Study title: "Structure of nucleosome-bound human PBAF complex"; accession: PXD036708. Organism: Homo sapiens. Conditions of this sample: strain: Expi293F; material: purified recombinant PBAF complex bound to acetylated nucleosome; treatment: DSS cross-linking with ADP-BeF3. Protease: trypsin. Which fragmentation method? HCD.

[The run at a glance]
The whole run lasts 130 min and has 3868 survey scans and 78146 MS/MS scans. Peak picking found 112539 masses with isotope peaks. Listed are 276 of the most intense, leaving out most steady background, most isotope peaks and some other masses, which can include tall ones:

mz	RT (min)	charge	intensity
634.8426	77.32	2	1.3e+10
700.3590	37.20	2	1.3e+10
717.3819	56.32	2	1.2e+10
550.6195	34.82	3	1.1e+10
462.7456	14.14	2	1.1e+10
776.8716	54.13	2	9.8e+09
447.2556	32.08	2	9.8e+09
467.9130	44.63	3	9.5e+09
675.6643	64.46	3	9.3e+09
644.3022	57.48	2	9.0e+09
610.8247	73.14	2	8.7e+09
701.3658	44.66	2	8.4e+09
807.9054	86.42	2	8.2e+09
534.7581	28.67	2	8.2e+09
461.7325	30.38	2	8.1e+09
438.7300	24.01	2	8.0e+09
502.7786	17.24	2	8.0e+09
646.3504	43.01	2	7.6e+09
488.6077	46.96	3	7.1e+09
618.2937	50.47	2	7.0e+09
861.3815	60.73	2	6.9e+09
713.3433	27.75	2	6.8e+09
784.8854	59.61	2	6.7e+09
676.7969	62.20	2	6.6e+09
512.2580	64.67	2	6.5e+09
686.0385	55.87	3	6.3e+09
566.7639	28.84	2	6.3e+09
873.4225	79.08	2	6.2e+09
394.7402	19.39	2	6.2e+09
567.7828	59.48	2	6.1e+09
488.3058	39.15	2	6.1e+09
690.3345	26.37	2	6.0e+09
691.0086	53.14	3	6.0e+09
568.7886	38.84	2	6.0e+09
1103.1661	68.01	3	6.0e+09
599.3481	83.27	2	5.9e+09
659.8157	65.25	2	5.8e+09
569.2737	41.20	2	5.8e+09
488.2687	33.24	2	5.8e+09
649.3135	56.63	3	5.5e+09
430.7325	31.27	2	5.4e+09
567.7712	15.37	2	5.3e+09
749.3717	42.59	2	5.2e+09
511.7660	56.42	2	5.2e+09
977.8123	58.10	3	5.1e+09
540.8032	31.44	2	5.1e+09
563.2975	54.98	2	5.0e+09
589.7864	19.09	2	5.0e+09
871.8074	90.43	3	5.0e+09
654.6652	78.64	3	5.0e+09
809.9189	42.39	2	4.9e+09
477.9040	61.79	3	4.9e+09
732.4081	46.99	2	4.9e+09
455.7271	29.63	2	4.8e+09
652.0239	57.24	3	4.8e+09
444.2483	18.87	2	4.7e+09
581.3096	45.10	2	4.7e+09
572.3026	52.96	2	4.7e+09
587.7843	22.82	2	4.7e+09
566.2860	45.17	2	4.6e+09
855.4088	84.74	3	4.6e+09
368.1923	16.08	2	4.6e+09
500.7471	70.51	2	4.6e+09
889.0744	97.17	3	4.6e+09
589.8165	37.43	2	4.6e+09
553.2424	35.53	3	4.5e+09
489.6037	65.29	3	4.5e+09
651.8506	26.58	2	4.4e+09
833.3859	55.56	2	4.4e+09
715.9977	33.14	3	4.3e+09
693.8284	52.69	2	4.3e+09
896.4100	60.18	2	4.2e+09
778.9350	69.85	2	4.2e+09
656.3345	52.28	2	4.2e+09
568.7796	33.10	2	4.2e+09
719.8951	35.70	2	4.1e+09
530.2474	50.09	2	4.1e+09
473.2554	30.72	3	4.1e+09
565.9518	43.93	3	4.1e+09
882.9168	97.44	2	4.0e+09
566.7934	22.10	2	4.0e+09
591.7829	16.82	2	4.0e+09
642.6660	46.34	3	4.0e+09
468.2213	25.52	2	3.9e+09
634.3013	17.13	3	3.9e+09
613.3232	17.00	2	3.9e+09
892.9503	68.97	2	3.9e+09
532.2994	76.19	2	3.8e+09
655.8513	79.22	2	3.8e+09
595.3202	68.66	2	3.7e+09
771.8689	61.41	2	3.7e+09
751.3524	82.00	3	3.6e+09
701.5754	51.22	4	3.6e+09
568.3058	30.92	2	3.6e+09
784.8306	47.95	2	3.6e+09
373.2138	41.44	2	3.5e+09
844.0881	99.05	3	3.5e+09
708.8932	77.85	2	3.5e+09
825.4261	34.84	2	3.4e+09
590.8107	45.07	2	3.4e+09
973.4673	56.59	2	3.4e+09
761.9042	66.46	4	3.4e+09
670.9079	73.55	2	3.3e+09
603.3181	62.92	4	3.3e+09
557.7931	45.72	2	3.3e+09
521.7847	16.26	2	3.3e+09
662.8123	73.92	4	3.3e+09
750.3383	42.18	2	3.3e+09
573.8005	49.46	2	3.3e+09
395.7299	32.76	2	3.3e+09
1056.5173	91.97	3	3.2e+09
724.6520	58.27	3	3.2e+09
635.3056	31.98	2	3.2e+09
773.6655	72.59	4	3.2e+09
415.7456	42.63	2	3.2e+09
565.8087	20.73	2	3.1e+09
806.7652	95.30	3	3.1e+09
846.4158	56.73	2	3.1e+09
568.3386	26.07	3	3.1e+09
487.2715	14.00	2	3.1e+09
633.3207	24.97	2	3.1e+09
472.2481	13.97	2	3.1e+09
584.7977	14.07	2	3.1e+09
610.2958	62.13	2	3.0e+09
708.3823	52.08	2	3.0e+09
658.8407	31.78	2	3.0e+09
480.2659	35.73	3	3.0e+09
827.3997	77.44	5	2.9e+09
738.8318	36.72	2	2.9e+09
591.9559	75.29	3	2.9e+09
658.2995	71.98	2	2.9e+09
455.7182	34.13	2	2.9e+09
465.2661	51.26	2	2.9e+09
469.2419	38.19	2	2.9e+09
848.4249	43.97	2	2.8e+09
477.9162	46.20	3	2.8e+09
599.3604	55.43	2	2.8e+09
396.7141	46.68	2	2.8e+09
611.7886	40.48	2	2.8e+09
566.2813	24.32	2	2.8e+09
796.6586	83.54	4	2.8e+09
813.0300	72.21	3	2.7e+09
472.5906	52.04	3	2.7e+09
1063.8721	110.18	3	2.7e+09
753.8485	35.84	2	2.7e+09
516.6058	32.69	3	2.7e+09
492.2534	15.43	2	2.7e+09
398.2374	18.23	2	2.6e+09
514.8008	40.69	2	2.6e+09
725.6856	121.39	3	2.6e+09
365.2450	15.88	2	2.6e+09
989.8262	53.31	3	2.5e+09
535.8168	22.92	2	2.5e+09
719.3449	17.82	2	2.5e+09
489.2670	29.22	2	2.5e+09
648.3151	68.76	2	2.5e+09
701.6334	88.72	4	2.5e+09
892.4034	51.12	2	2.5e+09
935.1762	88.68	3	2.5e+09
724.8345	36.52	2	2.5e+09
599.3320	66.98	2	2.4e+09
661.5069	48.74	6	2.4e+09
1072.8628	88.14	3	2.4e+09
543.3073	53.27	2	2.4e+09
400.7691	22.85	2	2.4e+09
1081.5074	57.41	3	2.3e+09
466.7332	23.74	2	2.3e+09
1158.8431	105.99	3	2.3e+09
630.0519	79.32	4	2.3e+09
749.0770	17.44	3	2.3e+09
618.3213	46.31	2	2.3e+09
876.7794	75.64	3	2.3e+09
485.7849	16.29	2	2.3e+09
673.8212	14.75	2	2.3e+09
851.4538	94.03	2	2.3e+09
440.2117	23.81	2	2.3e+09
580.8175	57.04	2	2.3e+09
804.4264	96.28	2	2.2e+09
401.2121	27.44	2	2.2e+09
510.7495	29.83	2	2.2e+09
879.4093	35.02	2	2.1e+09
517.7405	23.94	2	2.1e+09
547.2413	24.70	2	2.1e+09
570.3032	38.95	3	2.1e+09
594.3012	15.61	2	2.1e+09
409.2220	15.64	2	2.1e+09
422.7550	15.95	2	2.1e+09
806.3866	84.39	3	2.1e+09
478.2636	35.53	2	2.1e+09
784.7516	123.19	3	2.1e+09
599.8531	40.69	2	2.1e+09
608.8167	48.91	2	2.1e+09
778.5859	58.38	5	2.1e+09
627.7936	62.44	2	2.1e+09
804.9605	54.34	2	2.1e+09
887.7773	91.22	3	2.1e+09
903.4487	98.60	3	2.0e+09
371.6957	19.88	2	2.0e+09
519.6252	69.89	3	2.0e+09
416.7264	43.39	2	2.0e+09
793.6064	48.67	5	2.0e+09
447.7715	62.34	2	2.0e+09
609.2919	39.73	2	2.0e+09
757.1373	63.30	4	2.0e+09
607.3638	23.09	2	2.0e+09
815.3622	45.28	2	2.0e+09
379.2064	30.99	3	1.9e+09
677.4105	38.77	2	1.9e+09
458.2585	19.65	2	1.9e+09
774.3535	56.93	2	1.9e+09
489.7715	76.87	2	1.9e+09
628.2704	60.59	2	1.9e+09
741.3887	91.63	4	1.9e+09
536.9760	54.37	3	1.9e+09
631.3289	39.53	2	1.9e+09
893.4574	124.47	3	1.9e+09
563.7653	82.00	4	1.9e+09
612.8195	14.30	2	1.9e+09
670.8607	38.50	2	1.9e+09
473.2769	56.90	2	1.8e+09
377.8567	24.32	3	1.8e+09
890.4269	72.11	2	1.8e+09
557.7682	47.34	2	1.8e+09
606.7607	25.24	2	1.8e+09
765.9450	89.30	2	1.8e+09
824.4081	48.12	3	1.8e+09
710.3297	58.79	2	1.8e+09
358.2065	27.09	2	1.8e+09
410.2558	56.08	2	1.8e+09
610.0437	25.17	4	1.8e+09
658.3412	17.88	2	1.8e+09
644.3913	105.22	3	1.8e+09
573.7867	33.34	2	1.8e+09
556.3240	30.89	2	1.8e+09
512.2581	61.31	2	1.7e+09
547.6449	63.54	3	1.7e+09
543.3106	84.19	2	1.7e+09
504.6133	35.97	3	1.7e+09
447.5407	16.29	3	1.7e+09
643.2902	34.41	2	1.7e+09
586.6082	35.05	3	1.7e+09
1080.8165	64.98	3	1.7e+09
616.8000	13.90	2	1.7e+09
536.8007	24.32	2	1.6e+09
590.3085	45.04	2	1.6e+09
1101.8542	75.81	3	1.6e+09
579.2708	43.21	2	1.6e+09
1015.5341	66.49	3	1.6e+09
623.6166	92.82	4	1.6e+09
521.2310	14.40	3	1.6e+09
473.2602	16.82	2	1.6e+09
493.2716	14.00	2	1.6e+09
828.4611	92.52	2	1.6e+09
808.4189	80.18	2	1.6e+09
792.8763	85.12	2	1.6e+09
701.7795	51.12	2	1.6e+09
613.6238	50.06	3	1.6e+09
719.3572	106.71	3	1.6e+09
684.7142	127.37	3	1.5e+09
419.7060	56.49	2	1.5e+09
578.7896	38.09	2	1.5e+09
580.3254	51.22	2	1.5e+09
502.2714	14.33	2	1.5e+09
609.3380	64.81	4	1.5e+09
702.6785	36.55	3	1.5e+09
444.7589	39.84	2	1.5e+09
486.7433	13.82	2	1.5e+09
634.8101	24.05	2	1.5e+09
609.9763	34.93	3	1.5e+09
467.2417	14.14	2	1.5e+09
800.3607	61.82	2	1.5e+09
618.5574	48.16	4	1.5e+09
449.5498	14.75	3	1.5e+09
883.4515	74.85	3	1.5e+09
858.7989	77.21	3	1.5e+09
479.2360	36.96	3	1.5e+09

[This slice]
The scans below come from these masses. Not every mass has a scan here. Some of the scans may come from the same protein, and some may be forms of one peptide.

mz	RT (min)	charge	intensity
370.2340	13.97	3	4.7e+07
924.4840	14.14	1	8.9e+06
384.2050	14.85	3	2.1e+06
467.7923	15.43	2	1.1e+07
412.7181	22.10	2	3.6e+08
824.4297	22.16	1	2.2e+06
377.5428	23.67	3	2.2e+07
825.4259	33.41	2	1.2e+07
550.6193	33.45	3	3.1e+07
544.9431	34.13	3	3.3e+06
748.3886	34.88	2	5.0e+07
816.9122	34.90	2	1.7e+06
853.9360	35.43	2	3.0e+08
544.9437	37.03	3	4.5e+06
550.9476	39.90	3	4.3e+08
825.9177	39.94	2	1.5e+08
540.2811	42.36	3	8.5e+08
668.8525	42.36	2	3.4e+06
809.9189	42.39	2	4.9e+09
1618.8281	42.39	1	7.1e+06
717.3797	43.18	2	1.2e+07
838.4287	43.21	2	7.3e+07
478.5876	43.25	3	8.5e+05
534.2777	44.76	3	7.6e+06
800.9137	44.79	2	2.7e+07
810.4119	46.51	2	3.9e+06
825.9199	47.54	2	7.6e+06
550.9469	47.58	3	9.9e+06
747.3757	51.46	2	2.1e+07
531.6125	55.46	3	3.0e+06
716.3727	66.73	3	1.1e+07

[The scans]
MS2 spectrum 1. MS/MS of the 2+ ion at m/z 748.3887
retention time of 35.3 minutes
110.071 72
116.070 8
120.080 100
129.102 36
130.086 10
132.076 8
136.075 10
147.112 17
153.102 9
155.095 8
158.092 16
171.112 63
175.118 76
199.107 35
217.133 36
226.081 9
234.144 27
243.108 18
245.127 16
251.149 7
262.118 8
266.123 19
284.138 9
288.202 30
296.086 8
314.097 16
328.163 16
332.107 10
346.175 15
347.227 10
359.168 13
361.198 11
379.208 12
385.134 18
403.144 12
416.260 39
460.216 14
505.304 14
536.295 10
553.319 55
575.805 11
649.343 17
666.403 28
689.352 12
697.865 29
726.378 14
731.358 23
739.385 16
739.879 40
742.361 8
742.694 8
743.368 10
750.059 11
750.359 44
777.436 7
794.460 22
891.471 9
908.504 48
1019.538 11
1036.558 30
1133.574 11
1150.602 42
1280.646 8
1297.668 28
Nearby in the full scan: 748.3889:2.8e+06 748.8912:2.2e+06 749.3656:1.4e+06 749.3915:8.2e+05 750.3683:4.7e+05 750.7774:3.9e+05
Leading candidate: TPFNQNQLHQLR
Probability: 99%
Protein: SWI/SNF-related matrix-associated actin-dependent regulator of chromatin subfamily A member 4 (SMARCA4, P51532)
Fragment annotation: y(1) (175.118), y(2) (288.202), y(3) (416.260), y(4) (553.319), y(5) (666.403), y(6) (794.460), y(7) (908.504), y(8) (1036.558), y(9) (1150.602), y(9)++ (575.805), y(10) (1297.668), y(10)++ (649.343), y(11)++ (697.865), b(2) (199.107), b(3) (346.175), b(4) (460.216), y(1)-NH3 (158.092), y(4)-NH3 (536.295), y(6)-NH3 (777.436), y(7)-NH3 (891.471), y(8)-NH3 (1019.538), y(9)-NH3 (1133.574), y(10)-NH3 (1280.646), y(11)-NH3++ (689.352), b(3)-H2O (328.163), a(2) (171.112), p-H2O++ (739.385), p-NH3++ (739.879), int PF-CO (217.133), int NQ (243.108), int PF (245.127), int LH (251.149), int FN (262.118), int HQ (266.123), int PFN (359.168), int QLH (379.208), immonium H (110.071), immonium F (120.080)

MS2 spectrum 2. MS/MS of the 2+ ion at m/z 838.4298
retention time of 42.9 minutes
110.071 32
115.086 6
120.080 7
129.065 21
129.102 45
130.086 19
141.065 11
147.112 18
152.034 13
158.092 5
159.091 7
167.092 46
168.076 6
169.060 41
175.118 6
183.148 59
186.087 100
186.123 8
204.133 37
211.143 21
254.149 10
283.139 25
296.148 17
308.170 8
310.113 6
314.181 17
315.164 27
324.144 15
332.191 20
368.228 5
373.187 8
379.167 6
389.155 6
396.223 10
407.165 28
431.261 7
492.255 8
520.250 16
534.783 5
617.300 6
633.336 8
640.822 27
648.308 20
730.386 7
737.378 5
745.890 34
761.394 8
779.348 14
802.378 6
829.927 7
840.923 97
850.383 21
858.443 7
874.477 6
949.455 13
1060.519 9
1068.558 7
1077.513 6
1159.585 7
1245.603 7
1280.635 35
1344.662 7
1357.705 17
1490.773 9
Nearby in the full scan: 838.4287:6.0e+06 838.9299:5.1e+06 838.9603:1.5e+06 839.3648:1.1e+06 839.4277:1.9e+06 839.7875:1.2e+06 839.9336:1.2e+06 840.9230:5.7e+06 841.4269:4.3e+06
Leading candidate: GQPLPDH[+57.0215]LQMAVQGK
Probability: 90%
Protein: SWI/SNF-related matrix-associated actin-dependent regulator of chromatin subfamily A member 4 (SMARCA4, P51532)
Fragment annotation: y(1) (147.112), y(2) (204.133), y(3) (332.191), y(4) (431.261), y(6) (633.336), y(7) (761.394), y(8) (874.477), y(9) (1068.558), y(9)++ (534.783), y(11) (1280.635), y(11)++ (640.822), y(13) (1490.773), y(13)++ (745.890), b(2) (186.087), b(3) (283.139), b(4) (396.223), b(7) (802.378), b(11) (1245.603), b(12) (1344.662), y(1)-H2O (129.102), y(1)-NH3 (130.086), y(2)-H2O (186.123), y(3)-H2O (314.181), y(3)-NH3 (315.164), y(13)-NH3++ (737.378), b(2)-H2O (168.076), b(2)-NH3 (169.060), a(2) (158.092), a(4) (368.228), int PL-CO (183.148), int PL (211.143), int H[+57.0215]L (308.170), int DH[+57.0215] (310.113), int LQM (373.187), int PDH[+57.0215] (407.165), int LPDH[+57.0215] (520.250), int PLPDH[+57.0215] (617.300), int PDH[+57.0215]LQ (648.308), int PLPDH[+57.0215]L (730.386), int PDH[+57.0215]LQM (779.348), immonium H (110.071)

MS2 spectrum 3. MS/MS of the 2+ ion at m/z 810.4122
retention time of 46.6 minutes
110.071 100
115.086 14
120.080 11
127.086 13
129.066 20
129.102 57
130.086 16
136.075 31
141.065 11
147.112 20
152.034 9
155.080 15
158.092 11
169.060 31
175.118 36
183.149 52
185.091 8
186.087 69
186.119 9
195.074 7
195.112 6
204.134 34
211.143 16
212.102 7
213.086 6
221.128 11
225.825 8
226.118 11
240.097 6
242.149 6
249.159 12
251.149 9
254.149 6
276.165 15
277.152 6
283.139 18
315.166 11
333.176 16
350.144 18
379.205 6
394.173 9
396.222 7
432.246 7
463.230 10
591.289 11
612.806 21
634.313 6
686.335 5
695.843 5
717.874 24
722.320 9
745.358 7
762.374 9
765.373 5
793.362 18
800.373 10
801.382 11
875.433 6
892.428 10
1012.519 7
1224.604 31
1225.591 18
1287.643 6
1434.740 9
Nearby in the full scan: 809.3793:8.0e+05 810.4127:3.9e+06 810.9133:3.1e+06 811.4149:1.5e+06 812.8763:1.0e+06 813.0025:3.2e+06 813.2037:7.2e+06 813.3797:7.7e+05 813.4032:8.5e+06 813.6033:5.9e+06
Compared with scan 2, this peptide measures about 56.04 Da lighter. Recurring here: scan 2's b(2), b(3), b(4), y(1) and y(2). Moved by the same mass, divided by the ion's charge: scan 2's y(9) to 1012.519, y(11) to 1224.604, y(11)++ to 612.806, y(13) to 1434.740, y(13)++ to 717.874.
Leading candidate: GQPLPDHLQMAVQ[+0.9840]GK
Probability: 99%
Protein: SWI/SNF-related matrix-associated actin-dependent regulator of chromatin subfamily A member 4 (SMARCA4, P51532)
Fragment annotation: y(1) (147.112), y(2) (204.134), y(3) (333.176), y(4) (432.246), y(6) (634.313), y(7) (762.374), y(9) (1012.519), y(11) (1224.604), y(11)++ (612.806), y(13) (1434.740), y(13)++ (717.874), b(2) (186.087), b(3) (283.139), b(4) (396.222), b(7) (745.358), b(12) (1287.643), y(1)-H2O (129.102), y(1)-NH3 (130.086), y(3)-H2O (315.166), b(2)-NH3 (169.060), a(2) (158.092), int PL-CO (183.149), int PD-CO (185.091), int PL (211.143), int PD (213.086), int QP (226.118), int LQ (242.149), int HL (251.149), int PDH (350.144), int HLQ (379.205), int LPDH (463.230), int PDHLQ (591.289), immonium H (110.071)

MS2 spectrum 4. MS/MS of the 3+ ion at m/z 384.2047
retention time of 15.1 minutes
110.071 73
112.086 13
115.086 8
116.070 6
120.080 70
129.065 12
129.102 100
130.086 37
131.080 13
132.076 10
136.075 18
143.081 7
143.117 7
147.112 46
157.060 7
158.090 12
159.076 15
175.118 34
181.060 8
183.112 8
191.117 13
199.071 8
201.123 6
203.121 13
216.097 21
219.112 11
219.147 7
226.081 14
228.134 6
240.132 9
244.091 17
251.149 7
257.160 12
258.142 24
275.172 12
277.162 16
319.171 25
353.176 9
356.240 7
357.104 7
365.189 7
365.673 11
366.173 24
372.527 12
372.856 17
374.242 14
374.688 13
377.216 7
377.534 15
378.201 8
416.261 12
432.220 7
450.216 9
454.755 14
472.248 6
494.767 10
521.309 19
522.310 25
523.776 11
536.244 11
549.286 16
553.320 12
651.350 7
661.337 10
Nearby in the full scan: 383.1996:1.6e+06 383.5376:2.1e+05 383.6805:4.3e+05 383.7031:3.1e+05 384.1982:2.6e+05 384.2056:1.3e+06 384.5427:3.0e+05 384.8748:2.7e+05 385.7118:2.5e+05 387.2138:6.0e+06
Compared with scan 1, this peptide measures about 345.17 Da lighter. The peaks in common include scan 1's y(1), y(3) and y(4).
Leading candidate: NQNQLHQLR
Probability: 55%
Protein: SWI/SNF-related matrix-associated actin-dependent regulator of chromatin subfamily A member 4 (SMARCA4, P51532), if the peptide is right
Fragment annotation: y(1) (175.118), y(3) (416.261), y(4) (553.320), y(4)++ (277.162), y(7)++ (454.755), y(1)-NH3 (158.090), b(2)-NH3 (226.081), p-H2O+++ (378.201), immonium H (110.071), immonium R-NH3 (112.086)

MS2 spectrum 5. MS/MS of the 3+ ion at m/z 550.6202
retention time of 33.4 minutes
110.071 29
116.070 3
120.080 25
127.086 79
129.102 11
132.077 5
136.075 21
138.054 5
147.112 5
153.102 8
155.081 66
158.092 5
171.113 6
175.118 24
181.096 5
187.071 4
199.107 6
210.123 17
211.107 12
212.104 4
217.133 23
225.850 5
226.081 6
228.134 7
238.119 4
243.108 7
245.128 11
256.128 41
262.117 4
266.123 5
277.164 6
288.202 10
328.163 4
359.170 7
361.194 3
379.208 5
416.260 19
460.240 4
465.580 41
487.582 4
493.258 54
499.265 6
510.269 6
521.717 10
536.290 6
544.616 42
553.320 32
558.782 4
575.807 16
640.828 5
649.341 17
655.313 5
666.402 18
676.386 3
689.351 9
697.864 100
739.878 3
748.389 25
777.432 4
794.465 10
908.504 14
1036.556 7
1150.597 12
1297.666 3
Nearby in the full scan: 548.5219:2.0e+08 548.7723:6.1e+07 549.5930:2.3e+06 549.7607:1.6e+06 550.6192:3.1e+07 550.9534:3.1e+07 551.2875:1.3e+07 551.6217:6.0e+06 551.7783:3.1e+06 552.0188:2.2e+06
Against scan 1, the neutral mass is about 154.08 Da heavier. Recurring here: that scan's y(6), y(7), y(8), y(9), y(9)++, y(10), y(10)++ and y(11)++.
Leading candidate: GPTPFNQNQLHQLR
Probability: 99%
Protein: SWI/SNF-related matrix-associated actin-dependent regulator of chromatin subfamily A member 4 (SMARCA4, P51532)
Fragment annotation: y(1) (175.118), y(2) (288.202), y(3) (416.260), y(4) (553.320), y(4)++ (277.164), y(5) (666.402), y(6) (794.465), y(7) (908.504), y(8) (1036.556), y(9) (1150.597), y(9)++ (575.807), y(10) (1297.666), y(10)++ (649.341), y(11)++ (697.864), y(11)+++ (465.580), y(12)++ (748.389), y(12)+++ (499.265), b(2) (155.081), b(3) (256.128), y(1)-NH3 (158.092), y(4)-NH3 (536.290), y(6)-NH3 (777.432), y(8)-NH3++ (510.269), y(10)-NH3++ (640.828), y(11)-NH3++ (689.351), y(12)-NH3++ (739.878), b(3)-H2O (238.119), a(2) (127.086), a(3) (228.134), p-H2O+++ (544.616), int PT-CO (171.113), int PT-H2O (181.096), int PT (199.107), int PF-CO (217.133), int NQ (243.108), int PF (245.128), int FN (262.117), int HQ (266.123), int PFN (359.170), int QLH (379.208), immonium H (110.071), immonium F (120.080)

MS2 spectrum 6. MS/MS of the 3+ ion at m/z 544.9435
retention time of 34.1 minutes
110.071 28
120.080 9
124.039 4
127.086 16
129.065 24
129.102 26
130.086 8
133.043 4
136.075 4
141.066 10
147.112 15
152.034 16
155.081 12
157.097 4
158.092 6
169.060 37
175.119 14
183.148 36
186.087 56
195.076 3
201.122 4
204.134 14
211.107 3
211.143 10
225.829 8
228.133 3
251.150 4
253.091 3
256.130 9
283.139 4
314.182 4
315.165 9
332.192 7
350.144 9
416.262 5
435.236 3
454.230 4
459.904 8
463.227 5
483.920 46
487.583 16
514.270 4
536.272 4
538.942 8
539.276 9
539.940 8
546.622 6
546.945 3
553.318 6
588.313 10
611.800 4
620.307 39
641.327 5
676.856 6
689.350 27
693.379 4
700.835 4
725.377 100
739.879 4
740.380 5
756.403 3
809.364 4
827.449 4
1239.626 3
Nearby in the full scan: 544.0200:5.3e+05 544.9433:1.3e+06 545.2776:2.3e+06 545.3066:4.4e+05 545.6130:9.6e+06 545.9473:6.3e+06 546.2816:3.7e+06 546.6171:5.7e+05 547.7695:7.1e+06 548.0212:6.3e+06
Leading candidate: GPTPFN[-17.0265]QNQLHQLR
Probability: 15%
Runners-up: GPTPFNQN[-17.0265]QLHQLR (15%); GPTPFNQ[-17.0265]NQLHQLR (5%); GPTPFNQNQ[-17.0265]LHQLR (5%)
Protein: SWI/SNF-related matrix-associated actin-dependent regulator of chromatin subfamily A member 4 (SMARCA4, P51532), if the peptide is right
Fragment annotation for the first candidate: y(1) (175.119), y(3) (416.262), y(4) (553.318), y(11)++ (689.350), y(11)+++ (459.904), y(12)++ (739.879), b(2) (155.081), b(3) (256.130), y(1)-NH3 (158.092), a(2) (127.086), a(3) (228.133), p-H2O+++ (538.942), p-NH3+++ (539.276), immonium H (110.071), immonium F (120.080), y(12)++ M+1 (740.380)

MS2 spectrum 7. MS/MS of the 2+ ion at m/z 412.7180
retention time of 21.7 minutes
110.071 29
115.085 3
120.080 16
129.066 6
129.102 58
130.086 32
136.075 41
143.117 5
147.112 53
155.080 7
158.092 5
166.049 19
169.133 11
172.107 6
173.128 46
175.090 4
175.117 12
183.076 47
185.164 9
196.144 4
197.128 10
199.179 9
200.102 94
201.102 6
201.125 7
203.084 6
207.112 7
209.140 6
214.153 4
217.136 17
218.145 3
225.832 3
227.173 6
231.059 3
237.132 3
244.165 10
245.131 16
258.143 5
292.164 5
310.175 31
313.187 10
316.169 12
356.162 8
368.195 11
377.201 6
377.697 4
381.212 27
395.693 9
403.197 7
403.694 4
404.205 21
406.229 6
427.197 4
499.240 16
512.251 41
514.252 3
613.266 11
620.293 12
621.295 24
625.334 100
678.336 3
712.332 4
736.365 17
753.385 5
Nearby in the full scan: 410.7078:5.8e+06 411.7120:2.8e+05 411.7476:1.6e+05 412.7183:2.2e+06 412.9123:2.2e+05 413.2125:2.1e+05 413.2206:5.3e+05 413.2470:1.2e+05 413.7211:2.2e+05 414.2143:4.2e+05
Leading candidate: AQIMAYK
Probability: 99%
Protein: SWI/SNF-related matrix-associated actin-dependent regulator of chromatin subfamily A member 4 (SMARCA4, P51532)
Fragment annotation: y(1) (147.112), y(2) (310.175), y(3) (381.212), y(4) (512.251), y(5) (625.334), y(6)++ (377.201), b(2) (200.102), b(3) (313.187), y(1)-H2O (129.102), y(1)-NH3 (130.086), y(2)-H2O (292.164), y(6)-NH3 (736.365), b(2)-NH3 (183.076), b(4)-NH3 (427.197), a(2) (172.107), p-NH3++ (404.205), int MA-CO (175.090), int MA (203.084), int IM-CO (217.136), int IM (245.131), int IMA (316.169), immonium Y (136.075)

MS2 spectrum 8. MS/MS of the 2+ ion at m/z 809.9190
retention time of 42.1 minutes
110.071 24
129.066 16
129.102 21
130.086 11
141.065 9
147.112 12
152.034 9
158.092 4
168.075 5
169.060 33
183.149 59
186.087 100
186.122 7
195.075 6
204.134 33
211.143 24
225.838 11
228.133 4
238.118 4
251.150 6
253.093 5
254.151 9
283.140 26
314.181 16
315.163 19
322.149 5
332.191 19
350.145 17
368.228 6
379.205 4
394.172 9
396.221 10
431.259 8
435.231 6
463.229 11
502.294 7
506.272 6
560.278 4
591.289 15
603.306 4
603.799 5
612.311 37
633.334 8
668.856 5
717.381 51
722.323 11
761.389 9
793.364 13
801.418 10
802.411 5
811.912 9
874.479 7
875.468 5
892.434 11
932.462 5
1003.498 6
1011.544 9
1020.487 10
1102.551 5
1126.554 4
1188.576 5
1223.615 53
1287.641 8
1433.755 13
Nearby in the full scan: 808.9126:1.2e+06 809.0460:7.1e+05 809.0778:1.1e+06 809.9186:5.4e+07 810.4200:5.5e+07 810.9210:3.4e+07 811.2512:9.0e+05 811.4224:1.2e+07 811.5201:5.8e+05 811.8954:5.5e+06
Relative to scan 2, the neutral mass is about 57.02 Da lighter. The peaks in common include that scan's b(4), y(1), y(2), y(3), y(4), y(6), y(7) and y(8). Moved by the same mass, divided by the ion's charge: scan 2's b(11) to 1188.576, b(12) to 1287.641, y(9) to 1011.544, y(9)++ to 506.272, y(11) to 1223.615.
Leading candidate: GQPLPDHLQMAVQGK
Probability: 99%
Protein: SWI/SNF-related matrix-associated actin-dependent regulator of chromatin subfamily A member 4 (SMARCA4, P51532)
Fragment annotation: y(1) (147.112), y(2) (204.134), y(3) (332.191), y(4) (431.259), y(5) (502.294), y(6) (633.334), y(7) (761.389), y(8) (874.479), y(9) (1011.544), y(9)++ (506.272), y(10) (1126.554), y(11) (1223.615), y(11)++ (612.311), y(12)++ (668.856), y(13) (1433.755), y(13)++ (717.381), b(2) (186.087), b(3) (283.140), b(4) (396.221), b(11) (1188.576), b(12) (1287.641), y(1)-H2O (129.102), y(1)-NH3 (130.086), y(2)-H2O (186.122), y(3)-H2O (314.181), y(3)-NH3 (315.163), y(11)-H2O++ (603.306), y(11)-NH3++ (603.799), b(2)-H2O (168.075), b(2)-NH3 (169.060), a(2) (158.092), a(4) (368.228), int PL-CO (183.149), int PL (211.143), int VQ (228.133), int HL (251.150), int DH (253.093), int PDH (350.145), int HLQ (379.205), int LPDH (463.229), int PLPDH (560.278), int PDHLQ (591.289), int PDHLQM (722.323), immonium H (110.071)

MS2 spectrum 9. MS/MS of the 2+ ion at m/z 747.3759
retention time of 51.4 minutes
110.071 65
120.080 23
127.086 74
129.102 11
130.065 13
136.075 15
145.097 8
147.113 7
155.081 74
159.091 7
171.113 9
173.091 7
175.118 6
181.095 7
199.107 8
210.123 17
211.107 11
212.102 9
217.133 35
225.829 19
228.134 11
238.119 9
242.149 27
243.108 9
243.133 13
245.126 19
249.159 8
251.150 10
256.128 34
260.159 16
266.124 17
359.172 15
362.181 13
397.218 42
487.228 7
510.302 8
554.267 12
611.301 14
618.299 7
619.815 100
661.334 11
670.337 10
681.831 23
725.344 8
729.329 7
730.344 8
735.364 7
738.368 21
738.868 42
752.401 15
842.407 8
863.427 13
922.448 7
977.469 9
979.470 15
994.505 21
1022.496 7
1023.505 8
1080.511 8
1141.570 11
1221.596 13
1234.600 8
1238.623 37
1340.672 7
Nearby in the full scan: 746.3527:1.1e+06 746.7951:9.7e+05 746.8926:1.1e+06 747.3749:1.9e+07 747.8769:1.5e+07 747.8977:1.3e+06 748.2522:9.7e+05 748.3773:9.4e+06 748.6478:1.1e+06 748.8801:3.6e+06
Relative to scan 5, the neutral mass is about 156.10 Da lighter. Shared peaks include scan 5's b(2) and b(3). Shifted by that mass: scan 5's y(3) to 260.159 (y(2) here), y(4) to 397.218 (y(3) here), y(5) to 510.302 (y(4) here), y(7) to 752.401 (y(6) here), y(9) to 994.505 (y(8) here).
Leading candidate: GPTPFNQNQLHQL
Probability: 99%
Protein: SWI/SNF-related matrix-associated actin-dependent regulator of chromatin subfamily A member 4 (SMARCA4, P51532)
Fragment annotation: y(2) (260.159), y(3) (397.218), y(4) (510.302), y(6) (752.401), y(8) (994.505), y(9) (1141.570), y(10) (1238.623), y(10)++ (619.815), y(11)++ (670.337), b(2) (155.081), b(3) (256.128), b(11) (1234.600), b(12)++ (681.831), y(2)-H2O (242.149), y(2)-NH3 (243.133), y(7)-NH3 (863.427), y(8)-NH3 (977.469), y(10)-NH3 (1221.596), y(10)-NH3++ (611.301), y(11)-H2O++ (661.334), b(3)-H2O (238.119), b(10)-NH3 (1080.511), a(2) (127.086), a(3) (228.134), p-H2O++ (738.368), p-NH3++ (738.868), int PT-CO (171.113), int PT-H2O (181.095), int PT (199.107), int PF-CO (217.133), int NQ (243.108), int PF (245.126), int LH (251.150), int HQ (266.124), int PFN (359.172), int PFNQ (487.228), int PFNQNQ (729.329), immonium H (110.071), immonium F (120.080)

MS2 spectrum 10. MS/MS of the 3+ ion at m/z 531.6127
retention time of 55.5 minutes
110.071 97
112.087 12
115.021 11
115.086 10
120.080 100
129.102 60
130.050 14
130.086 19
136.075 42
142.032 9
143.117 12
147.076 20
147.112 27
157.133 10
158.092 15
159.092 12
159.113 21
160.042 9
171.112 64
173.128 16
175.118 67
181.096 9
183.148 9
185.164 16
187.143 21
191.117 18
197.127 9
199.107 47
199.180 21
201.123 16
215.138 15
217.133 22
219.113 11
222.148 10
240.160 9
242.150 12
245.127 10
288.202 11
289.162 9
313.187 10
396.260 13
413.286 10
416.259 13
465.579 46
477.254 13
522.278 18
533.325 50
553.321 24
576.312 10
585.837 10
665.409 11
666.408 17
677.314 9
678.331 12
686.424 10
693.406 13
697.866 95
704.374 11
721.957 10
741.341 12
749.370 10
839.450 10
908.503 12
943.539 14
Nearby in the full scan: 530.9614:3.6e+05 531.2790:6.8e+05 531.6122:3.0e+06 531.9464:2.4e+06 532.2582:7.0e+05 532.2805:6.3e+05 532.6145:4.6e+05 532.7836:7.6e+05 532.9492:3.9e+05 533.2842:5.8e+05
Relative to scan 5, this peptide measures about 57.02 Da lighter. The peaks in common include that scan's y(1), y(2), y(3), y(4), y(5), y(7), y(11)++ and y(11)+++. Shifted by that mass: scan 5's b(3) to 199.107 (b(2) here).
Leading candidate: PTPFNQNQLHQLR
Probability: 99%
Protein: SWI/SNF-related matrix-associated actin-dependent regulator of chromatin subfamily A member 4 (SMARCA4, P51532)
Fragment annotation: y(1) (175.118), y(2) (288.202), y(3) (416.259), y(4) (553.321), y(5) (666.408), y(7) (908.503), y(11)++ (697.866), y(11)+++ (465.579), b(2) (199.107), y(1)-NH3 (158.092), b(2)-H2O (181.096), a(2) (171.112), int PF-CO (217.133), int QL (242.150), int PF (245.127), immonium H (110.071), immonium R-NH3 (112.087), immonium F (120.080)

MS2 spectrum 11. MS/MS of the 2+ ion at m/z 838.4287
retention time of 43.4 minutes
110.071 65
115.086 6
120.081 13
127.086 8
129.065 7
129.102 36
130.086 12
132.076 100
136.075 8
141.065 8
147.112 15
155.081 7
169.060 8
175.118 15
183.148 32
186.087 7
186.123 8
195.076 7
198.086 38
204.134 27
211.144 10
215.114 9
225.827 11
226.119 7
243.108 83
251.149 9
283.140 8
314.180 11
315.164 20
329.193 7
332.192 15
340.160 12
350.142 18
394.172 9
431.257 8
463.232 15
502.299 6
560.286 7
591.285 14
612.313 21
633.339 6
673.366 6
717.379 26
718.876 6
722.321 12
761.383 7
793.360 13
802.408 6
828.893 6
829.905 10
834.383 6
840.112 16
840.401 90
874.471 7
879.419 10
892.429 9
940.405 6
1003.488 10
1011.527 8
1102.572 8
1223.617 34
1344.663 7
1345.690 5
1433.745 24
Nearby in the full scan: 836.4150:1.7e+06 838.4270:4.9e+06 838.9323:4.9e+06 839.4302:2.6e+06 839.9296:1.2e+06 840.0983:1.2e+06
Same precursor as scan 2. A modification may sit on another residue here, which would move the fragments between the two sites. Shared peaks include that scan's b(12), y(1), y(2), y(3), y(4), y(6), y(7) and y(8).
Leading candidate: [+57.0215]-GQPLPDHLQMAVQGK
Probability: 75%
Protein: SWI/SNF-related matrix-associated actin-dependent regulator of chromatin subfamily A member 4 (SMARCA4, P51532), if the peptide is right
Fragment annotation: y(1) (147.112), y(2) (204.134), y(3) (332.192), y(4) (431.257), y(5) (502.299), y(6) (633.339), y(7) (761.383), y(8) (874.471), y(9) (1011.527), y(11) (1223.617), y(11)++ (612.313), y(13) (1433.745), y(13)++ (717.379), b(2) (243.108), b(3) (340.160), b(12) (1344.663), y(1)-H2O (129.102), y(1)-NH3 (130.086), y(2)-H2O (186.123), y(3)-H2O (314.180), y(3)-NH3 (315.164), a(2) (215.114), p-NH3++ (829.905), int PDH (350.142), int LPDH (463.232), int PDHLQ (591.285), int PLPDHL (673.366), immonium H (110.071)

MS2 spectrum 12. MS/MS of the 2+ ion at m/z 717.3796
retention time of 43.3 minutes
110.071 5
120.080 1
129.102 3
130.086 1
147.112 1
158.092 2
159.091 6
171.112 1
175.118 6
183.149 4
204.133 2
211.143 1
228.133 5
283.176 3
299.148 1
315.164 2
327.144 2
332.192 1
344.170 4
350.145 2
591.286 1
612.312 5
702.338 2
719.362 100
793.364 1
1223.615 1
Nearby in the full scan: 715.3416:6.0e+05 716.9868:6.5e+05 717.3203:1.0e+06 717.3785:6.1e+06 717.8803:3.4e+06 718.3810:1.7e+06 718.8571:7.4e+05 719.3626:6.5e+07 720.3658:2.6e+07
Compared with scan 8, this peptide measures about 185.08 Da lighter. Shared peaks include scan 8's y(1), y(2), y(3), y(11) and y(11)++. Moved by the same mass: that scan's b(4) to 211.143 (b(2) here).
Leading candidate: PLPDHLQMAVQGK
Probability: 90%
Protein: SWI/SNF-related matrix-associated actin-dependent regulator of chromatin subfamily A member 4 (SMARCA4, P51532)
Fragment annotation: y(1) (147.112), y(2) (204.133), y(3) (332.192), y(11) (1223.615), y(11)++ (612.312), b(2) (211.143), y(1)-H2O (129.102), y(1)-NH3 (130.086), y(3)-NH3 (315.164), a(2) (183.149), immonium H (110.071)

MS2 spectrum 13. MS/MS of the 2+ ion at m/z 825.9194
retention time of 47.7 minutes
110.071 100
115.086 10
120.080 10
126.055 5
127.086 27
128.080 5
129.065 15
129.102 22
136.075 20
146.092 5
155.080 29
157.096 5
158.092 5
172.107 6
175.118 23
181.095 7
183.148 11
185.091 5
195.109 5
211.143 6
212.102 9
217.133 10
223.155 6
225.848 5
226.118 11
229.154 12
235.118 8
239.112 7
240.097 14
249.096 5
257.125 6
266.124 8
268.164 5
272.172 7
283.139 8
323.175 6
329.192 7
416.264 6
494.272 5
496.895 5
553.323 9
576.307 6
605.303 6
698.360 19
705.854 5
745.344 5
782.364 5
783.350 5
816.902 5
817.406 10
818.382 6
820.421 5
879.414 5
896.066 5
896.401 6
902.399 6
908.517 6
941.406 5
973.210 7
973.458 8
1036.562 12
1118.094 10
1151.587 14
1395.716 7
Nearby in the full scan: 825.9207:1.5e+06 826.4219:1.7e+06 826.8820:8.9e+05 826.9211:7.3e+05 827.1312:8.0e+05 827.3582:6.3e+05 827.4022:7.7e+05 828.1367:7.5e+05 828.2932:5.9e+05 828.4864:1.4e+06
Compared with scan 5, this peptide measures about 0.99 Da heavier. The peaks in common include scan 5's b(2), y(1), y(3), y(4), y(7) and y(8). Shifted by that mass, divided by the ion's charge: scan 5's y(9) to 1151.587, y(9)++ to 576.307, y(11)++ to 698.360.
Leading candidate: GPTPFN[+0.9840]QNQLHQLR
Probability: 98%
Protein: SWI/SNF-related matrix-associated actin-dependent regulator of chromatin subfamily A member 4 (SMARCA4, P51532)
Fragment annotation: y(1) (175.118), y(3) (416.264), y(4) (553.323), y(7) (908.517), y(8) (1036.562), y(9) (1151.587), y(9)++ (576.307), y(11) (1395.716), y(11)++ (698.360), b(2) (155.080), y(1)-NH3 (158.092), a(2) (127.086), p-H2O++ (816.902), p-NH3++ (817.406), int HQ (266.124), immonium H (110.071), immonium F (120.080)

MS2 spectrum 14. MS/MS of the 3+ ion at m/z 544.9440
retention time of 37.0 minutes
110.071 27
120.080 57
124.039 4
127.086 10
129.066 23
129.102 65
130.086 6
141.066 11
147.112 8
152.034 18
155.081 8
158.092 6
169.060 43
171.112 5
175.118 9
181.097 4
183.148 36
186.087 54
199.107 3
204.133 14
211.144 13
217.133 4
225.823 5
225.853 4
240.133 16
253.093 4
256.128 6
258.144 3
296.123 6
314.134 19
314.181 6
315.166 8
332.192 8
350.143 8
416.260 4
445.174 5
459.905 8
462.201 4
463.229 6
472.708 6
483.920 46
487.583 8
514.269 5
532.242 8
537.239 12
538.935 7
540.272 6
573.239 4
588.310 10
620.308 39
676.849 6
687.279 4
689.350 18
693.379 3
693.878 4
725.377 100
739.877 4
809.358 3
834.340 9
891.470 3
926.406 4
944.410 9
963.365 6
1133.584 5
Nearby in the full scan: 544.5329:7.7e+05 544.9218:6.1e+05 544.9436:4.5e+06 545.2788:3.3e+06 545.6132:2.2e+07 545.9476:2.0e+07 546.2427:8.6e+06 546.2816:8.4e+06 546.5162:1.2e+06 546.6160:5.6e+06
Leading candidate: GPTPFN[-17.0265]QNQLHQLR
Probability: 15%
Runners-up: GPTPFNQN[-17.0265]QLHQLR (15%); GPTPFNQNQ[-17.0265]LHQLR (5%)
Protein: SWI/SNF-related matrix-associated actin-dependent regulator of chromatin subfamily A member 4 (SMARCA4, P51532), if the peptide is right
Fragment annotation for the first candidate: y(1) (175.118), y(3) (416.260), y(9) (1133.584), y(11)++ (689.350), y(11)+++ (459.905), y(12)++ (739.877), b(2) (155.081), b(3) (256.128), y(1)-NH3 (158.092), y(7)-NH3 (891.470), a(2) (127.086), p-H2O+++ (538.935), immonium H (110.071), immonium F (120.080)

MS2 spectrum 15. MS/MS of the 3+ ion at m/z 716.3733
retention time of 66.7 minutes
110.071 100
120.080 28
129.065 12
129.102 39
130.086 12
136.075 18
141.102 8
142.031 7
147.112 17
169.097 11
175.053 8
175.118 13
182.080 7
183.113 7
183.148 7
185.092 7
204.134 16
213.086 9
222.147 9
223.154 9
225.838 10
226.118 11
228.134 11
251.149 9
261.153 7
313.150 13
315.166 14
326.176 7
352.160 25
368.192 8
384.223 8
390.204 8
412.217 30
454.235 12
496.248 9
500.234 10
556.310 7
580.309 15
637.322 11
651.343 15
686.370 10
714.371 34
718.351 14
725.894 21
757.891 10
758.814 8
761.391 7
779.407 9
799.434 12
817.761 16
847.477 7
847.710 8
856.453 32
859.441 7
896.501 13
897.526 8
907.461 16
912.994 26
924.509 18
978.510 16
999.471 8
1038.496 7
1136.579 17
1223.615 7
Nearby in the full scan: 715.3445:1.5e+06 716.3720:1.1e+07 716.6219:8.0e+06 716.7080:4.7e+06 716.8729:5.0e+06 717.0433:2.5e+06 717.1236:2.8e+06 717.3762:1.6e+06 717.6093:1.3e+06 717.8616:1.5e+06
Leading candidate: [+57.0215]-MLARGQPLPDHLQMAVQGK
Probability: 25%
Runners-up: M[+57.0215]LARGQPLPDHLQMAVQGK (5%)
Protein: SWI/SNF-related matrix-associated actin-dependent regulator of chromatin subfamily A member 4 (SMARCA4, P51532), if the peptide is right
Fragment annotation for the first candidate: y(1) (147.112), y(2) (204.134), y(7) (761.391), y(11) (1223.615), b(6) (714.371), b(8) (924.509), b(10) (1136.579), b(11)++ (637.322), b(13)++ (757.891), y(1)-H2O (129.102), y(1)-NH3 (130.086), y(3)-NH3 (315.166), a(6) (686.370), immonium H (110.071)

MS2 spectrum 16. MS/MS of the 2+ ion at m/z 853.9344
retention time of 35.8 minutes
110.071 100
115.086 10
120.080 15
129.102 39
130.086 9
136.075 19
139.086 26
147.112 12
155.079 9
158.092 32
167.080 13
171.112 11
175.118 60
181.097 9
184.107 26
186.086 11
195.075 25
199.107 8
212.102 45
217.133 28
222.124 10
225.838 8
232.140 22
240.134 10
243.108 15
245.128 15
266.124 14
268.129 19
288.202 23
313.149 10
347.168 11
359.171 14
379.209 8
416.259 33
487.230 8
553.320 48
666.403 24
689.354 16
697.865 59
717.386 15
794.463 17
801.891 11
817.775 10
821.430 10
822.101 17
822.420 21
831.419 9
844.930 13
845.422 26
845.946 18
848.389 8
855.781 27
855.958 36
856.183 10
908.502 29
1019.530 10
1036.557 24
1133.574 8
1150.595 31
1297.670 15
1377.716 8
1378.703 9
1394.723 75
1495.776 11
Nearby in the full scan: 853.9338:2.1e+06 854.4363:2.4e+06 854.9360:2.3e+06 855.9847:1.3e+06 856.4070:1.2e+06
Relative to scan 5, this peptide measures about 57.02 Da heavier. Recurring here: that scan's y(4), y(5), y(6), y(7), y(8), y(9), y(10) and y(11)++. Moved by the same mass: scan 5's b(2) to 212.102, b(3) to 313.149.
Leading candidate: [+57.0215]-GPTPFNQNQLHQLR
Probability: 70%
Protein: SWI/SNF-related matrix-associated actin-dependent regulator of chromatin subfamily A member 4 (SMARCA4, P51532), if the peptide is right
Fragment annotation: y(1) (175.118), y(2) (288.202), y(3) (416.259), y(4) (553.320), y(5) (666.403), y(6) (794.463), y(7) (908.502), y(8) (1036.557), y(9) (1150.595), y(10) (1297.670), y(11) (1394.723), y(11)++ (697.865), y(12) (1495.776), b(2) (212.102), b(3) (313.149), y(1)-NH3 (158.092), y(8)-NH3 (1019.530), y(9)-NH3 (1133.574), y(11)-NH3++ (689.354), a(2) (184.107), p-H2O++ (844.930), p-NH3++ (845.422), int PT-CO (171.112), int PT-H2O (181.097), int PT (199.107), int PF-CO (217.133), int NQ (243.108), int PF (245.128), int HQ (266.124), int PFN (359.171), int QLH (379.209), int PFNQ (487.230), immonium H (110.071), immonium F (120.080)

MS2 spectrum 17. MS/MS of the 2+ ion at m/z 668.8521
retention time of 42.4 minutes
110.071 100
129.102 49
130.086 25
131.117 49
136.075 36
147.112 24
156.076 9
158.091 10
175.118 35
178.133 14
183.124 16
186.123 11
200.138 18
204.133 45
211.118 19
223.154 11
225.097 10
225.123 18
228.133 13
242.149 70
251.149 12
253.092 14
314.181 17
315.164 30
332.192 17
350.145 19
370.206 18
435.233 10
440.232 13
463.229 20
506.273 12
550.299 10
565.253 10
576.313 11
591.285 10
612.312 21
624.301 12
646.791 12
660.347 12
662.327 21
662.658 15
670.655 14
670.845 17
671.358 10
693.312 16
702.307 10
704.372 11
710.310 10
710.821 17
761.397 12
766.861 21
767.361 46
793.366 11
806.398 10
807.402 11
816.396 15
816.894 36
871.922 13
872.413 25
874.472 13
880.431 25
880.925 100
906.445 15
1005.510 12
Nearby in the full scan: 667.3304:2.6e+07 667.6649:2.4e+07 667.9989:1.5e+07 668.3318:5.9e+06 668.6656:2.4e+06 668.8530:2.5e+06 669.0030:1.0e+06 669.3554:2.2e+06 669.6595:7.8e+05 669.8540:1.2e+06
Compared with scan 12, the neutral mass is about 97.06 Da lighter. Recurring here: that scan's y(1), y(2), y(3) and y(11)++.
Leading candidate: LPDHLQMAVQGK
Probability: 99%
Protein: SWI/SNF-related matrix-associated actin-dependent regulator of chromatin subfamily A member 4 (SMARCA4, P51532)
Fragment annotation: y(1) (147.112), y(2) (204.133), y(3) (332.192), y(7) (761.397), y(8) (874.472), y(9)++ (506.273), y(11)++ (612.312), b(4) (463.229), b(5) (576.313), b(6) (704.372), b(8) (906.445), b(9) (1005.510), y(1)-H2O (129.102), y(1)-NH3 (130.086), y(2)-H2O (186.123), y(3)-H2O (314.181), y(3)-NH3 (315.164), a(4) (435.233), int PDH (350.145), int PDHLQ (591.285), immonium H (110.071)

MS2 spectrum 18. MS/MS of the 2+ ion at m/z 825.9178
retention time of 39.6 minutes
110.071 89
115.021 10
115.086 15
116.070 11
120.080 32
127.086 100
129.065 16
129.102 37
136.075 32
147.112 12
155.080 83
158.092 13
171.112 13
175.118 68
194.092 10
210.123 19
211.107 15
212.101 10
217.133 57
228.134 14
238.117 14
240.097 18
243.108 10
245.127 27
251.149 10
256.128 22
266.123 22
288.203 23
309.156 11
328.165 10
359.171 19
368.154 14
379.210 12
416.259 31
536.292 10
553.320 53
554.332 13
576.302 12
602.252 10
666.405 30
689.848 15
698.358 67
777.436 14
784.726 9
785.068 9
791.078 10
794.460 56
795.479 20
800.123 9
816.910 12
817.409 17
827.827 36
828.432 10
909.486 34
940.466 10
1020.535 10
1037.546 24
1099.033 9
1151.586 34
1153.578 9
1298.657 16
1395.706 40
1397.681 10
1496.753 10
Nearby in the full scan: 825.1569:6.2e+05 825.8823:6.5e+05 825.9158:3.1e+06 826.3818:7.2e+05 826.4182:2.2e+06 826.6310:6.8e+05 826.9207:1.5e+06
Same precursor as scan 13, but 8 min earlier. A modification may sit on another residue here, which would move the fragments between the two sites. Shared peaks include that scan's b(2), y(1), y(3), y(4), y(9), y(9)++, y(11) and y(11)++.
Leading candidate: GPTPFNQN[+0.9840]QLHQLR
Probability: 99%
Protein: SWI/SNF-related matrix-associated actin-dependent regulator of chromatin subfamily A member 4 (SMARCA4, P51532)
Fragment annotation: y(1) (175.118), y(2) (288.203), y(3) (416.259), y(4) (553.320), y(5) (666.405), y(6) (794.460), y(7) (909.486), y(8) (1037.546), y(9) (1151.586), y(9)++ (576.302), y(10) (1298.657), y(11) (1395.706), y(11)++ (698.358), y(12) (1496.753), b(2) (155.080), b(3) (256.128), y(1)-NH3 (158.092), y(4)-NH3 (536.292), y(6)-NH3 (777.436), y(11)-NH3++ (689.848), b(3)-H2O (238.117), a(2) (127.086), a(3) (228.134), p-H2O++ (816.910), p-NH3++ (817.409), int PF-CO (217.133), int NQ (243.108), int PF (245.127), int LH (251.149), int HQ (266.123), int PFN (359.171), int QLH (379.210), int PFNQN[+0.9840] (602.252), immonium H (110.071), immonium F (120.080)

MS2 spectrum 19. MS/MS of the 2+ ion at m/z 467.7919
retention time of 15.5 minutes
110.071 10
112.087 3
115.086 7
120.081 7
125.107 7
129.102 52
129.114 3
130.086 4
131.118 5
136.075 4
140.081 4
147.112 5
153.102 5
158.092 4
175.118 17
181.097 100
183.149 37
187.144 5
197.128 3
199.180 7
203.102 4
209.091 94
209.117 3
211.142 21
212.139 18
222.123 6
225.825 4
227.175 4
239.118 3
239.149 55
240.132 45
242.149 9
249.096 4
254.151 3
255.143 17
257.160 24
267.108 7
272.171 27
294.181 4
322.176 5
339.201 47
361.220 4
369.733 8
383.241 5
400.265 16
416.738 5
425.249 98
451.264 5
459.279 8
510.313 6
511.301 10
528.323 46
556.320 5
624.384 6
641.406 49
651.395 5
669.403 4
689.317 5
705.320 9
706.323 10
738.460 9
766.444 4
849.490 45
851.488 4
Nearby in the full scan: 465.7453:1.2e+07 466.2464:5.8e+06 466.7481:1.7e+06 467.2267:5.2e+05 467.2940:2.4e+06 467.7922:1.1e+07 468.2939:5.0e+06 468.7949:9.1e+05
Leading candidate: IT[-18.0106]PIQKPR
Probability: 90%
Protein: SWI/SNF-related matrix-associated actin-dependent regulator of chromatin subfamily A member 4 (SMARCA4, P51532)
Fragment annotation: y(1) (175.118), y(2) (272.171), y(3) (400.265), y(4) (528.323), y(5) (641.406), y(6) (738.460), y(6)++ (369.733), b(2) (197.128), b(3) (294.181), y(1)-NH3 (158.092), y(2)-NH3 (255.143), y(3)-NH3 (383.241), y(4)-H2O (510.313), y(4)-NH3 (511.301), y(5)-NH3 (624.384), y(6)-NH3++ (361.220), p-NH3++ (459.279), int PIQ (339.201), immonium R-NH3 (112.087), immonium R (129.114)

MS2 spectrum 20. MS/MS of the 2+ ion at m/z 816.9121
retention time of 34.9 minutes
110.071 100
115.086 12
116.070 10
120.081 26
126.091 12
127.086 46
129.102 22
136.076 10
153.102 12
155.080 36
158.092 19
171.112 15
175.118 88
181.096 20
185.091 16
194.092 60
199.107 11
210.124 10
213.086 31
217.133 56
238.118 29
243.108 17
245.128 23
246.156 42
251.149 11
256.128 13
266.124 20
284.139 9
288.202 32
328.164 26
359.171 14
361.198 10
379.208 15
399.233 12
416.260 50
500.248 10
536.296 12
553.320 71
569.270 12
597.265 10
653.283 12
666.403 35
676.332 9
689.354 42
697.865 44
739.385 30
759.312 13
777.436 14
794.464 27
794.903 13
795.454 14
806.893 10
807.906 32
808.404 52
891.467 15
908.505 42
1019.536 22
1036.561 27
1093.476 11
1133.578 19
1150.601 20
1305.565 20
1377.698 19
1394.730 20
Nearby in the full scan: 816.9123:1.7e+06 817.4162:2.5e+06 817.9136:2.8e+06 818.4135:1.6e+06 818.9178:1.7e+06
Compared with scan 5, the neutral mass is about 17.03 Da lighter. Recurring here: that scan's y(1), y(2), y(3), y(4), y(5), y(6), y(7) and y(8). Moved by the same mass, divided by the ion's charge: scan 5's y(9) to 1133.578, y(11)++ to 689.354.
Leading candidate: GPTPFN[-17.0265]QNQLHQLR
Probability: 70%
Protein: SWI/SNF-related matrix-associated actin-dependent regulator of chromatin subfamily A member 4 (SMARCA4, P51532), if the peptide is right
Fragment annotation: y(1) (175.118), y(2) (288.202), y(3) (416.260), y(4) (553.320), y(5) (666.403), y(6) (794.464), y(7) (908.505), y(8) (1036.561), y(9) (1133.578), y(11) (1377.698), y(11)++ (689.354), b(2) (155.080), b(3) (256.128), b(5) (500.248), b(6) (597.265), y(1)-NH3 (158.092), y(3)-NH3 (399.233), y(4)-NH3 (536.296), y(6)-NH3 (777.436), y(8)-NH3 (1019.536), b(3)-H2O (238.118), a(2) (127.086), a(6) (569.270), p-H2O++ (807.906), p-NH3++ (808.404), int PT-CO (171.112), int PT-H2O (181.096), int PT (199.107), int PF-CO (217.133), int QN (243.108), int PF (245.128), int LH (251.149), int HQ (266.124), int QLH (379.208), immonium H (110.071), immonium F (120.081)

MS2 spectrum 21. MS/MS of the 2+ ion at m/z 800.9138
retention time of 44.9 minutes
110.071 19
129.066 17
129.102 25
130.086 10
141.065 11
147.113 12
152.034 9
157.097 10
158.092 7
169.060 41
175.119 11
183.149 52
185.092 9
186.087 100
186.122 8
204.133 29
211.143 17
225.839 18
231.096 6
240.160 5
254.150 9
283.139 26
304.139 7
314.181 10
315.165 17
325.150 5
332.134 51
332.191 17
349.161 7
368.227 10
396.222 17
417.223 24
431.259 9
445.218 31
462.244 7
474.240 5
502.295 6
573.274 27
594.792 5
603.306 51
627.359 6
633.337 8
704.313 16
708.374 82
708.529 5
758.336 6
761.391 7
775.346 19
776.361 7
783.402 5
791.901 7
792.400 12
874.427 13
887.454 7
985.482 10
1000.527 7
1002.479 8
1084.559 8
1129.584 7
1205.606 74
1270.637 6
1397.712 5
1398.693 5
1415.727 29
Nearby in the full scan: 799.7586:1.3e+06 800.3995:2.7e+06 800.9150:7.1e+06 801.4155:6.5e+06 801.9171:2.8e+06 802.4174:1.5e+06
Relative to scan 8, this peptide measures about 18.01 Da lighter. The peaks in common include that scan's b(4), y(1), y(2), y(3), y(4), y(5), y(6) and y(7). Moved by the same mass, divided by the ion's charge: that scan's y(11) to 1205.606, y(11)++ to 603.306, y(13) to 1415.727, y(13)++ to 708.374.
Leading candidate: GQPLPD[-18.0106]HLQMAVQGK
Probability: 85%
Protein: SWI/SNF-related matrix-associated actin-dependent regulator of chromatin subfamily A member 4 (SMARCA4, P51532)
Fragment annotation: y(1) (147.113), y(2) (204.133), y(3) (332.191), y(4) (431.259), y(5) (502.295), y(6) (633.337), y(7) (761.391), y(11) (1205.606), y(11)++ (603.306), y(13) (1415.727), y(13)++ (708.374), b(2) (186.087), b(3) (283.139), b(4) (396.222), y(1)-H2O (129.102), y(1)-NH3 (130.086), y(2)-H2O (186.122), y(3)-H2O (314.181), y(3)-NH3 (315.165), y(11)-NH3++ (594.792), b(2)-NH3 (169.060), a(2) (158.092), a(4) (368.227), p-H2O++ (791.901), p-NH3++ (792.400), int PL-CO (183.149), int PL (211.143), int PD[-18.0106]H (332.134), int LPD[-18.0106]H (445.218), int PD[-18.0106]HLQ (573.274), int PD[-18.0106]HLQM (704.313), immonium H (110.071)

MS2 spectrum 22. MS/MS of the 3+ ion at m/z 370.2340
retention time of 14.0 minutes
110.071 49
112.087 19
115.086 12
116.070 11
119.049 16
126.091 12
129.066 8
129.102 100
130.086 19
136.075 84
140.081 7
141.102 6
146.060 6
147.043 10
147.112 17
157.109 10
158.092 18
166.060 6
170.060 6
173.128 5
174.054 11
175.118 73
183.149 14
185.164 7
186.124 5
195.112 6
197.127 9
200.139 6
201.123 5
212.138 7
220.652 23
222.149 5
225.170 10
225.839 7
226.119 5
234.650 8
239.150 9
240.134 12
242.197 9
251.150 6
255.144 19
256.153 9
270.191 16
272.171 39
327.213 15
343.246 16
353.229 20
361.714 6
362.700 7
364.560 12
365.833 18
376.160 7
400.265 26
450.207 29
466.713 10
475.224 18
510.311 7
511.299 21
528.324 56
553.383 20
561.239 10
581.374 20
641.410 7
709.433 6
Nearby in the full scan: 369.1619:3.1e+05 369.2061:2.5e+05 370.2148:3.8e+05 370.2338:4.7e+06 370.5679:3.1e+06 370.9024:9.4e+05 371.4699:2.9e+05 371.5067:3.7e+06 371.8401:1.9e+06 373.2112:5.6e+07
Relative to scan 19, this peptide measures about 174.11 Da heavier. Recurring here: scan 19's y(1), y(2), y(3), y(4) and y(5).
Leading candidate: RITPIQKPR
Probability: 99%
Protein: SWI/SNF-related matrix-associated actin-dependent regulator of chromatin subfamily A member 4 (SMARCA4, P51532)
Fragment annotation: y(1) (175.118), y(2) (272.171), y(3) (400.265), y(4) (528.324), y(5) (641.410), b(2) (270.191), b(3)++ (186.124), b(4)++ (234.650), b(5) (581.374), b(6) (709.433), y(1)-H2O (157.109), y(1)-NH3 (158.092), y(2)-NH3 (255.144), y(4)-H2O (510.311), y(4)-NH3 (511.299), y(4)-NH3++ (256.153), b(3)-H2O (353.229), a(2) (242.197), a(3) (343.246), a(5) (553.383), p-NH3+++ (364.560), immonium R-NH3 (112.087)

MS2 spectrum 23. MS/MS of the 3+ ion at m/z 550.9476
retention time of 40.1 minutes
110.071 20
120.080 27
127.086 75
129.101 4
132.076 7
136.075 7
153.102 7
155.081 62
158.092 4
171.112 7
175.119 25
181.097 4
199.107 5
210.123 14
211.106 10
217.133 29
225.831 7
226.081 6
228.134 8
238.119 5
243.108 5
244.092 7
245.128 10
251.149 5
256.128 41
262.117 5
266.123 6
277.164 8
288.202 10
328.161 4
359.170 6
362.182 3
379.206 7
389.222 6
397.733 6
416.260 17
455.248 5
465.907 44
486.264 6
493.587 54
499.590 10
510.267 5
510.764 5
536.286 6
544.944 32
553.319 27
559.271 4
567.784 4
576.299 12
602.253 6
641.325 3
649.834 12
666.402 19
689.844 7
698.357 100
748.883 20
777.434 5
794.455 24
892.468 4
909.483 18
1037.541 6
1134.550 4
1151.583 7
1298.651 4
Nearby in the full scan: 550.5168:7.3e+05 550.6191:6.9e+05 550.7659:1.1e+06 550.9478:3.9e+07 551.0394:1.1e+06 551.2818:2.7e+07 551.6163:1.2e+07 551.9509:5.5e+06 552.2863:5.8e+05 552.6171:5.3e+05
Same neutral mass as scan 18, at another charge. Shared peaks include scan 18's y(5), y(6), y(7), y(8), y(9), y(9)++, y(10) and y(11)++.
Leading candidate: GPTPFNQN[+0.9840]QLHQLR
Probability: 99%
Protein: SWI/SNF-related matrix-associated actin-dependent regulator of chromatin subfamily A member 4 (SMARCA4, P51532)
Fragment annotation: y(1) (175.119), y(2) (288.202), y(3) (416.260), y(4) (553.319), y(4)++ (277.164), y(5) (666.402), y(6) (794.455), y(6)++ (397.733), y(7) (909.483), y(7)++ (455.248), y(8) (1037.541), y(9) (1151.583), y(9)++ (576.299), y(10) (1298.651), y(10)++ (649.834), y(11)++ (698.357), y(11)+++ (465.907), y(12)++ (748.883), y(12)+++ (499.590), b(2) (155.081), b(3) (256.128), y(1)-NH3 (158.092), y(4)-NH3 (536.286), y(6)-NH3 (777.434), y(6)-NH3++ (389.222), y(7)-NH3 (892.468), y(8)-NH3++ (510.764), y(9)-NH3 (1134.550), y(9)-NH3++ (567.784), y(10)-NH3++ (641.325), y(11)-NH3++ (689.844), b(3)-H2O (238.119), a(2) (127.086), a(3) (228.134), p-H2O+++ (544.944), int PT-CO (171.112), int PT-H2O (181.097), int PT (199.107), int PF-CO (217.133), int NQ (243.108), int QN[+0.9840] (244.092), int PF (245.128), int LH (251.149), int FN (262.117), int HQ (266.123), int PFN (359.170), int QLH (379.206), int PFNQN[+0.9840] (602.253), immonium H (110.071), immonium F (120.080)

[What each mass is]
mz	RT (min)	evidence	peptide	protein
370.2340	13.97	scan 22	RITPIQKPR	SMARCA4
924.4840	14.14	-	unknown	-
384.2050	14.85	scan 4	NQNQLHQLR (uncertain)	SMARCA4, if the peptide is right
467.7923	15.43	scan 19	IT[-18.0106]PIQKPR	SMARCA4
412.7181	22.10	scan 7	AQIMAYK	SMARCA4
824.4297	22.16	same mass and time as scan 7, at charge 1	AQIMAYK	SMARCA4
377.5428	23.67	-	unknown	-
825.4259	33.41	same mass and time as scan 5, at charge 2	GPTPFNQNQLHQLR	SMARCA4
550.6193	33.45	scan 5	GPTPFNQNQLHQLR	SMARCA4
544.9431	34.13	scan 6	GPTPFN[-17.0265]QNQLHQLR (only a guess)	SMARCA4, if the peptide is right
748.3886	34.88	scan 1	TPFNQNQLHQLR	SMARCA4
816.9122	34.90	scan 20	GPTPFN[-17.0265]QNQLHQLR (uncertain)	SMARCA4, if the peptide is right
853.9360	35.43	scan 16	[+57.0215]-GPTPFNQNQLHQLR (uncertain)	SMARCA4, if the peptide is right
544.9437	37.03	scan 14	GPTPFN[-17.0265]QNQLHQLR (only a guess)	SMARCA4, if the peptide is right
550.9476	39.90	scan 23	GPTPFNQN[+0.9840]QLHQLR	SMARCA4
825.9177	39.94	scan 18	GPTPFNQN[+0.9840]QLHQLR	SMARCA4
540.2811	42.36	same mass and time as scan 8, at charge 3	GQPLPDHLQMAVQGK	SMARCA4
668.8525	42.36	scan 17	LPDHLQMAVQGK	SMARCA4
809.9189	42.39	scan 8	GQPLPDHLQMAVQGK	SMARCA4
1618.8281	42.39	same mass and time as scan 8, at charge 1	GQPLPDHLQMAVQGK	SMARCA4
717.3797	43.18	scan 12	PLPDHLQMAVQGK	SMARCA4
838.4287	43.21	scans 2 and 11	GQPLPDH[+57.0215]LQMAVQGK	SMARCA4
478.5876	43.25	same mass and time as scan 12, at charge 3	PLPDHLQMAVQGK	SMARCA4
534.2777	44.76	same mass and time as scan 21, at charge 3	GQPLPD[-18.0106]HLQMAVQGK	SMARCA4
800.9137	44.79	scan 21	GQPLPD[-18.0106]HLQMAVQGK	SMARCA4
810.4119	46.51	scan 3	GQPLPDHLQMAVQ[+0.9840]GK	SMARCA4
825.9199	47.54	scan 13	GPTPFN[+0.9840]QNQLHQLR	SMARCA4
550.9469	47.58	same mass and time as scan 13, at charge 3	GPTPFN[+0.9840]QNQLHQLR	SMARCA4
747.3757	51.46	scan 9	GPTPFNQNQLHQL	SMARCA4
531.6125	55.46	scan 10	PTPFNQNQLHQLR	SMARCA4
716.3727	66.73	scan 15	[+57.0215]-MLARGQPLPDHLQMAVQGK (only a guess)	SMARCA4, if the peptide is right

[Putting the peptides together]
- Scans 1, 2, 3, 5, 7, 8, 9, 10, 12, 13, 17, 18, 19, 21, 22 and 23: 10 peptides of SWI/SNF-related matrix-associated actin-dependent regulator of chromatin subfamily A member 4 (SMARCA4, P51532). These scans cover residues 168-188, 193-207 and 351-359 of its 1647 residues. Scans 4, 6, 11, 14, 15, 16 and 20 may belong here too.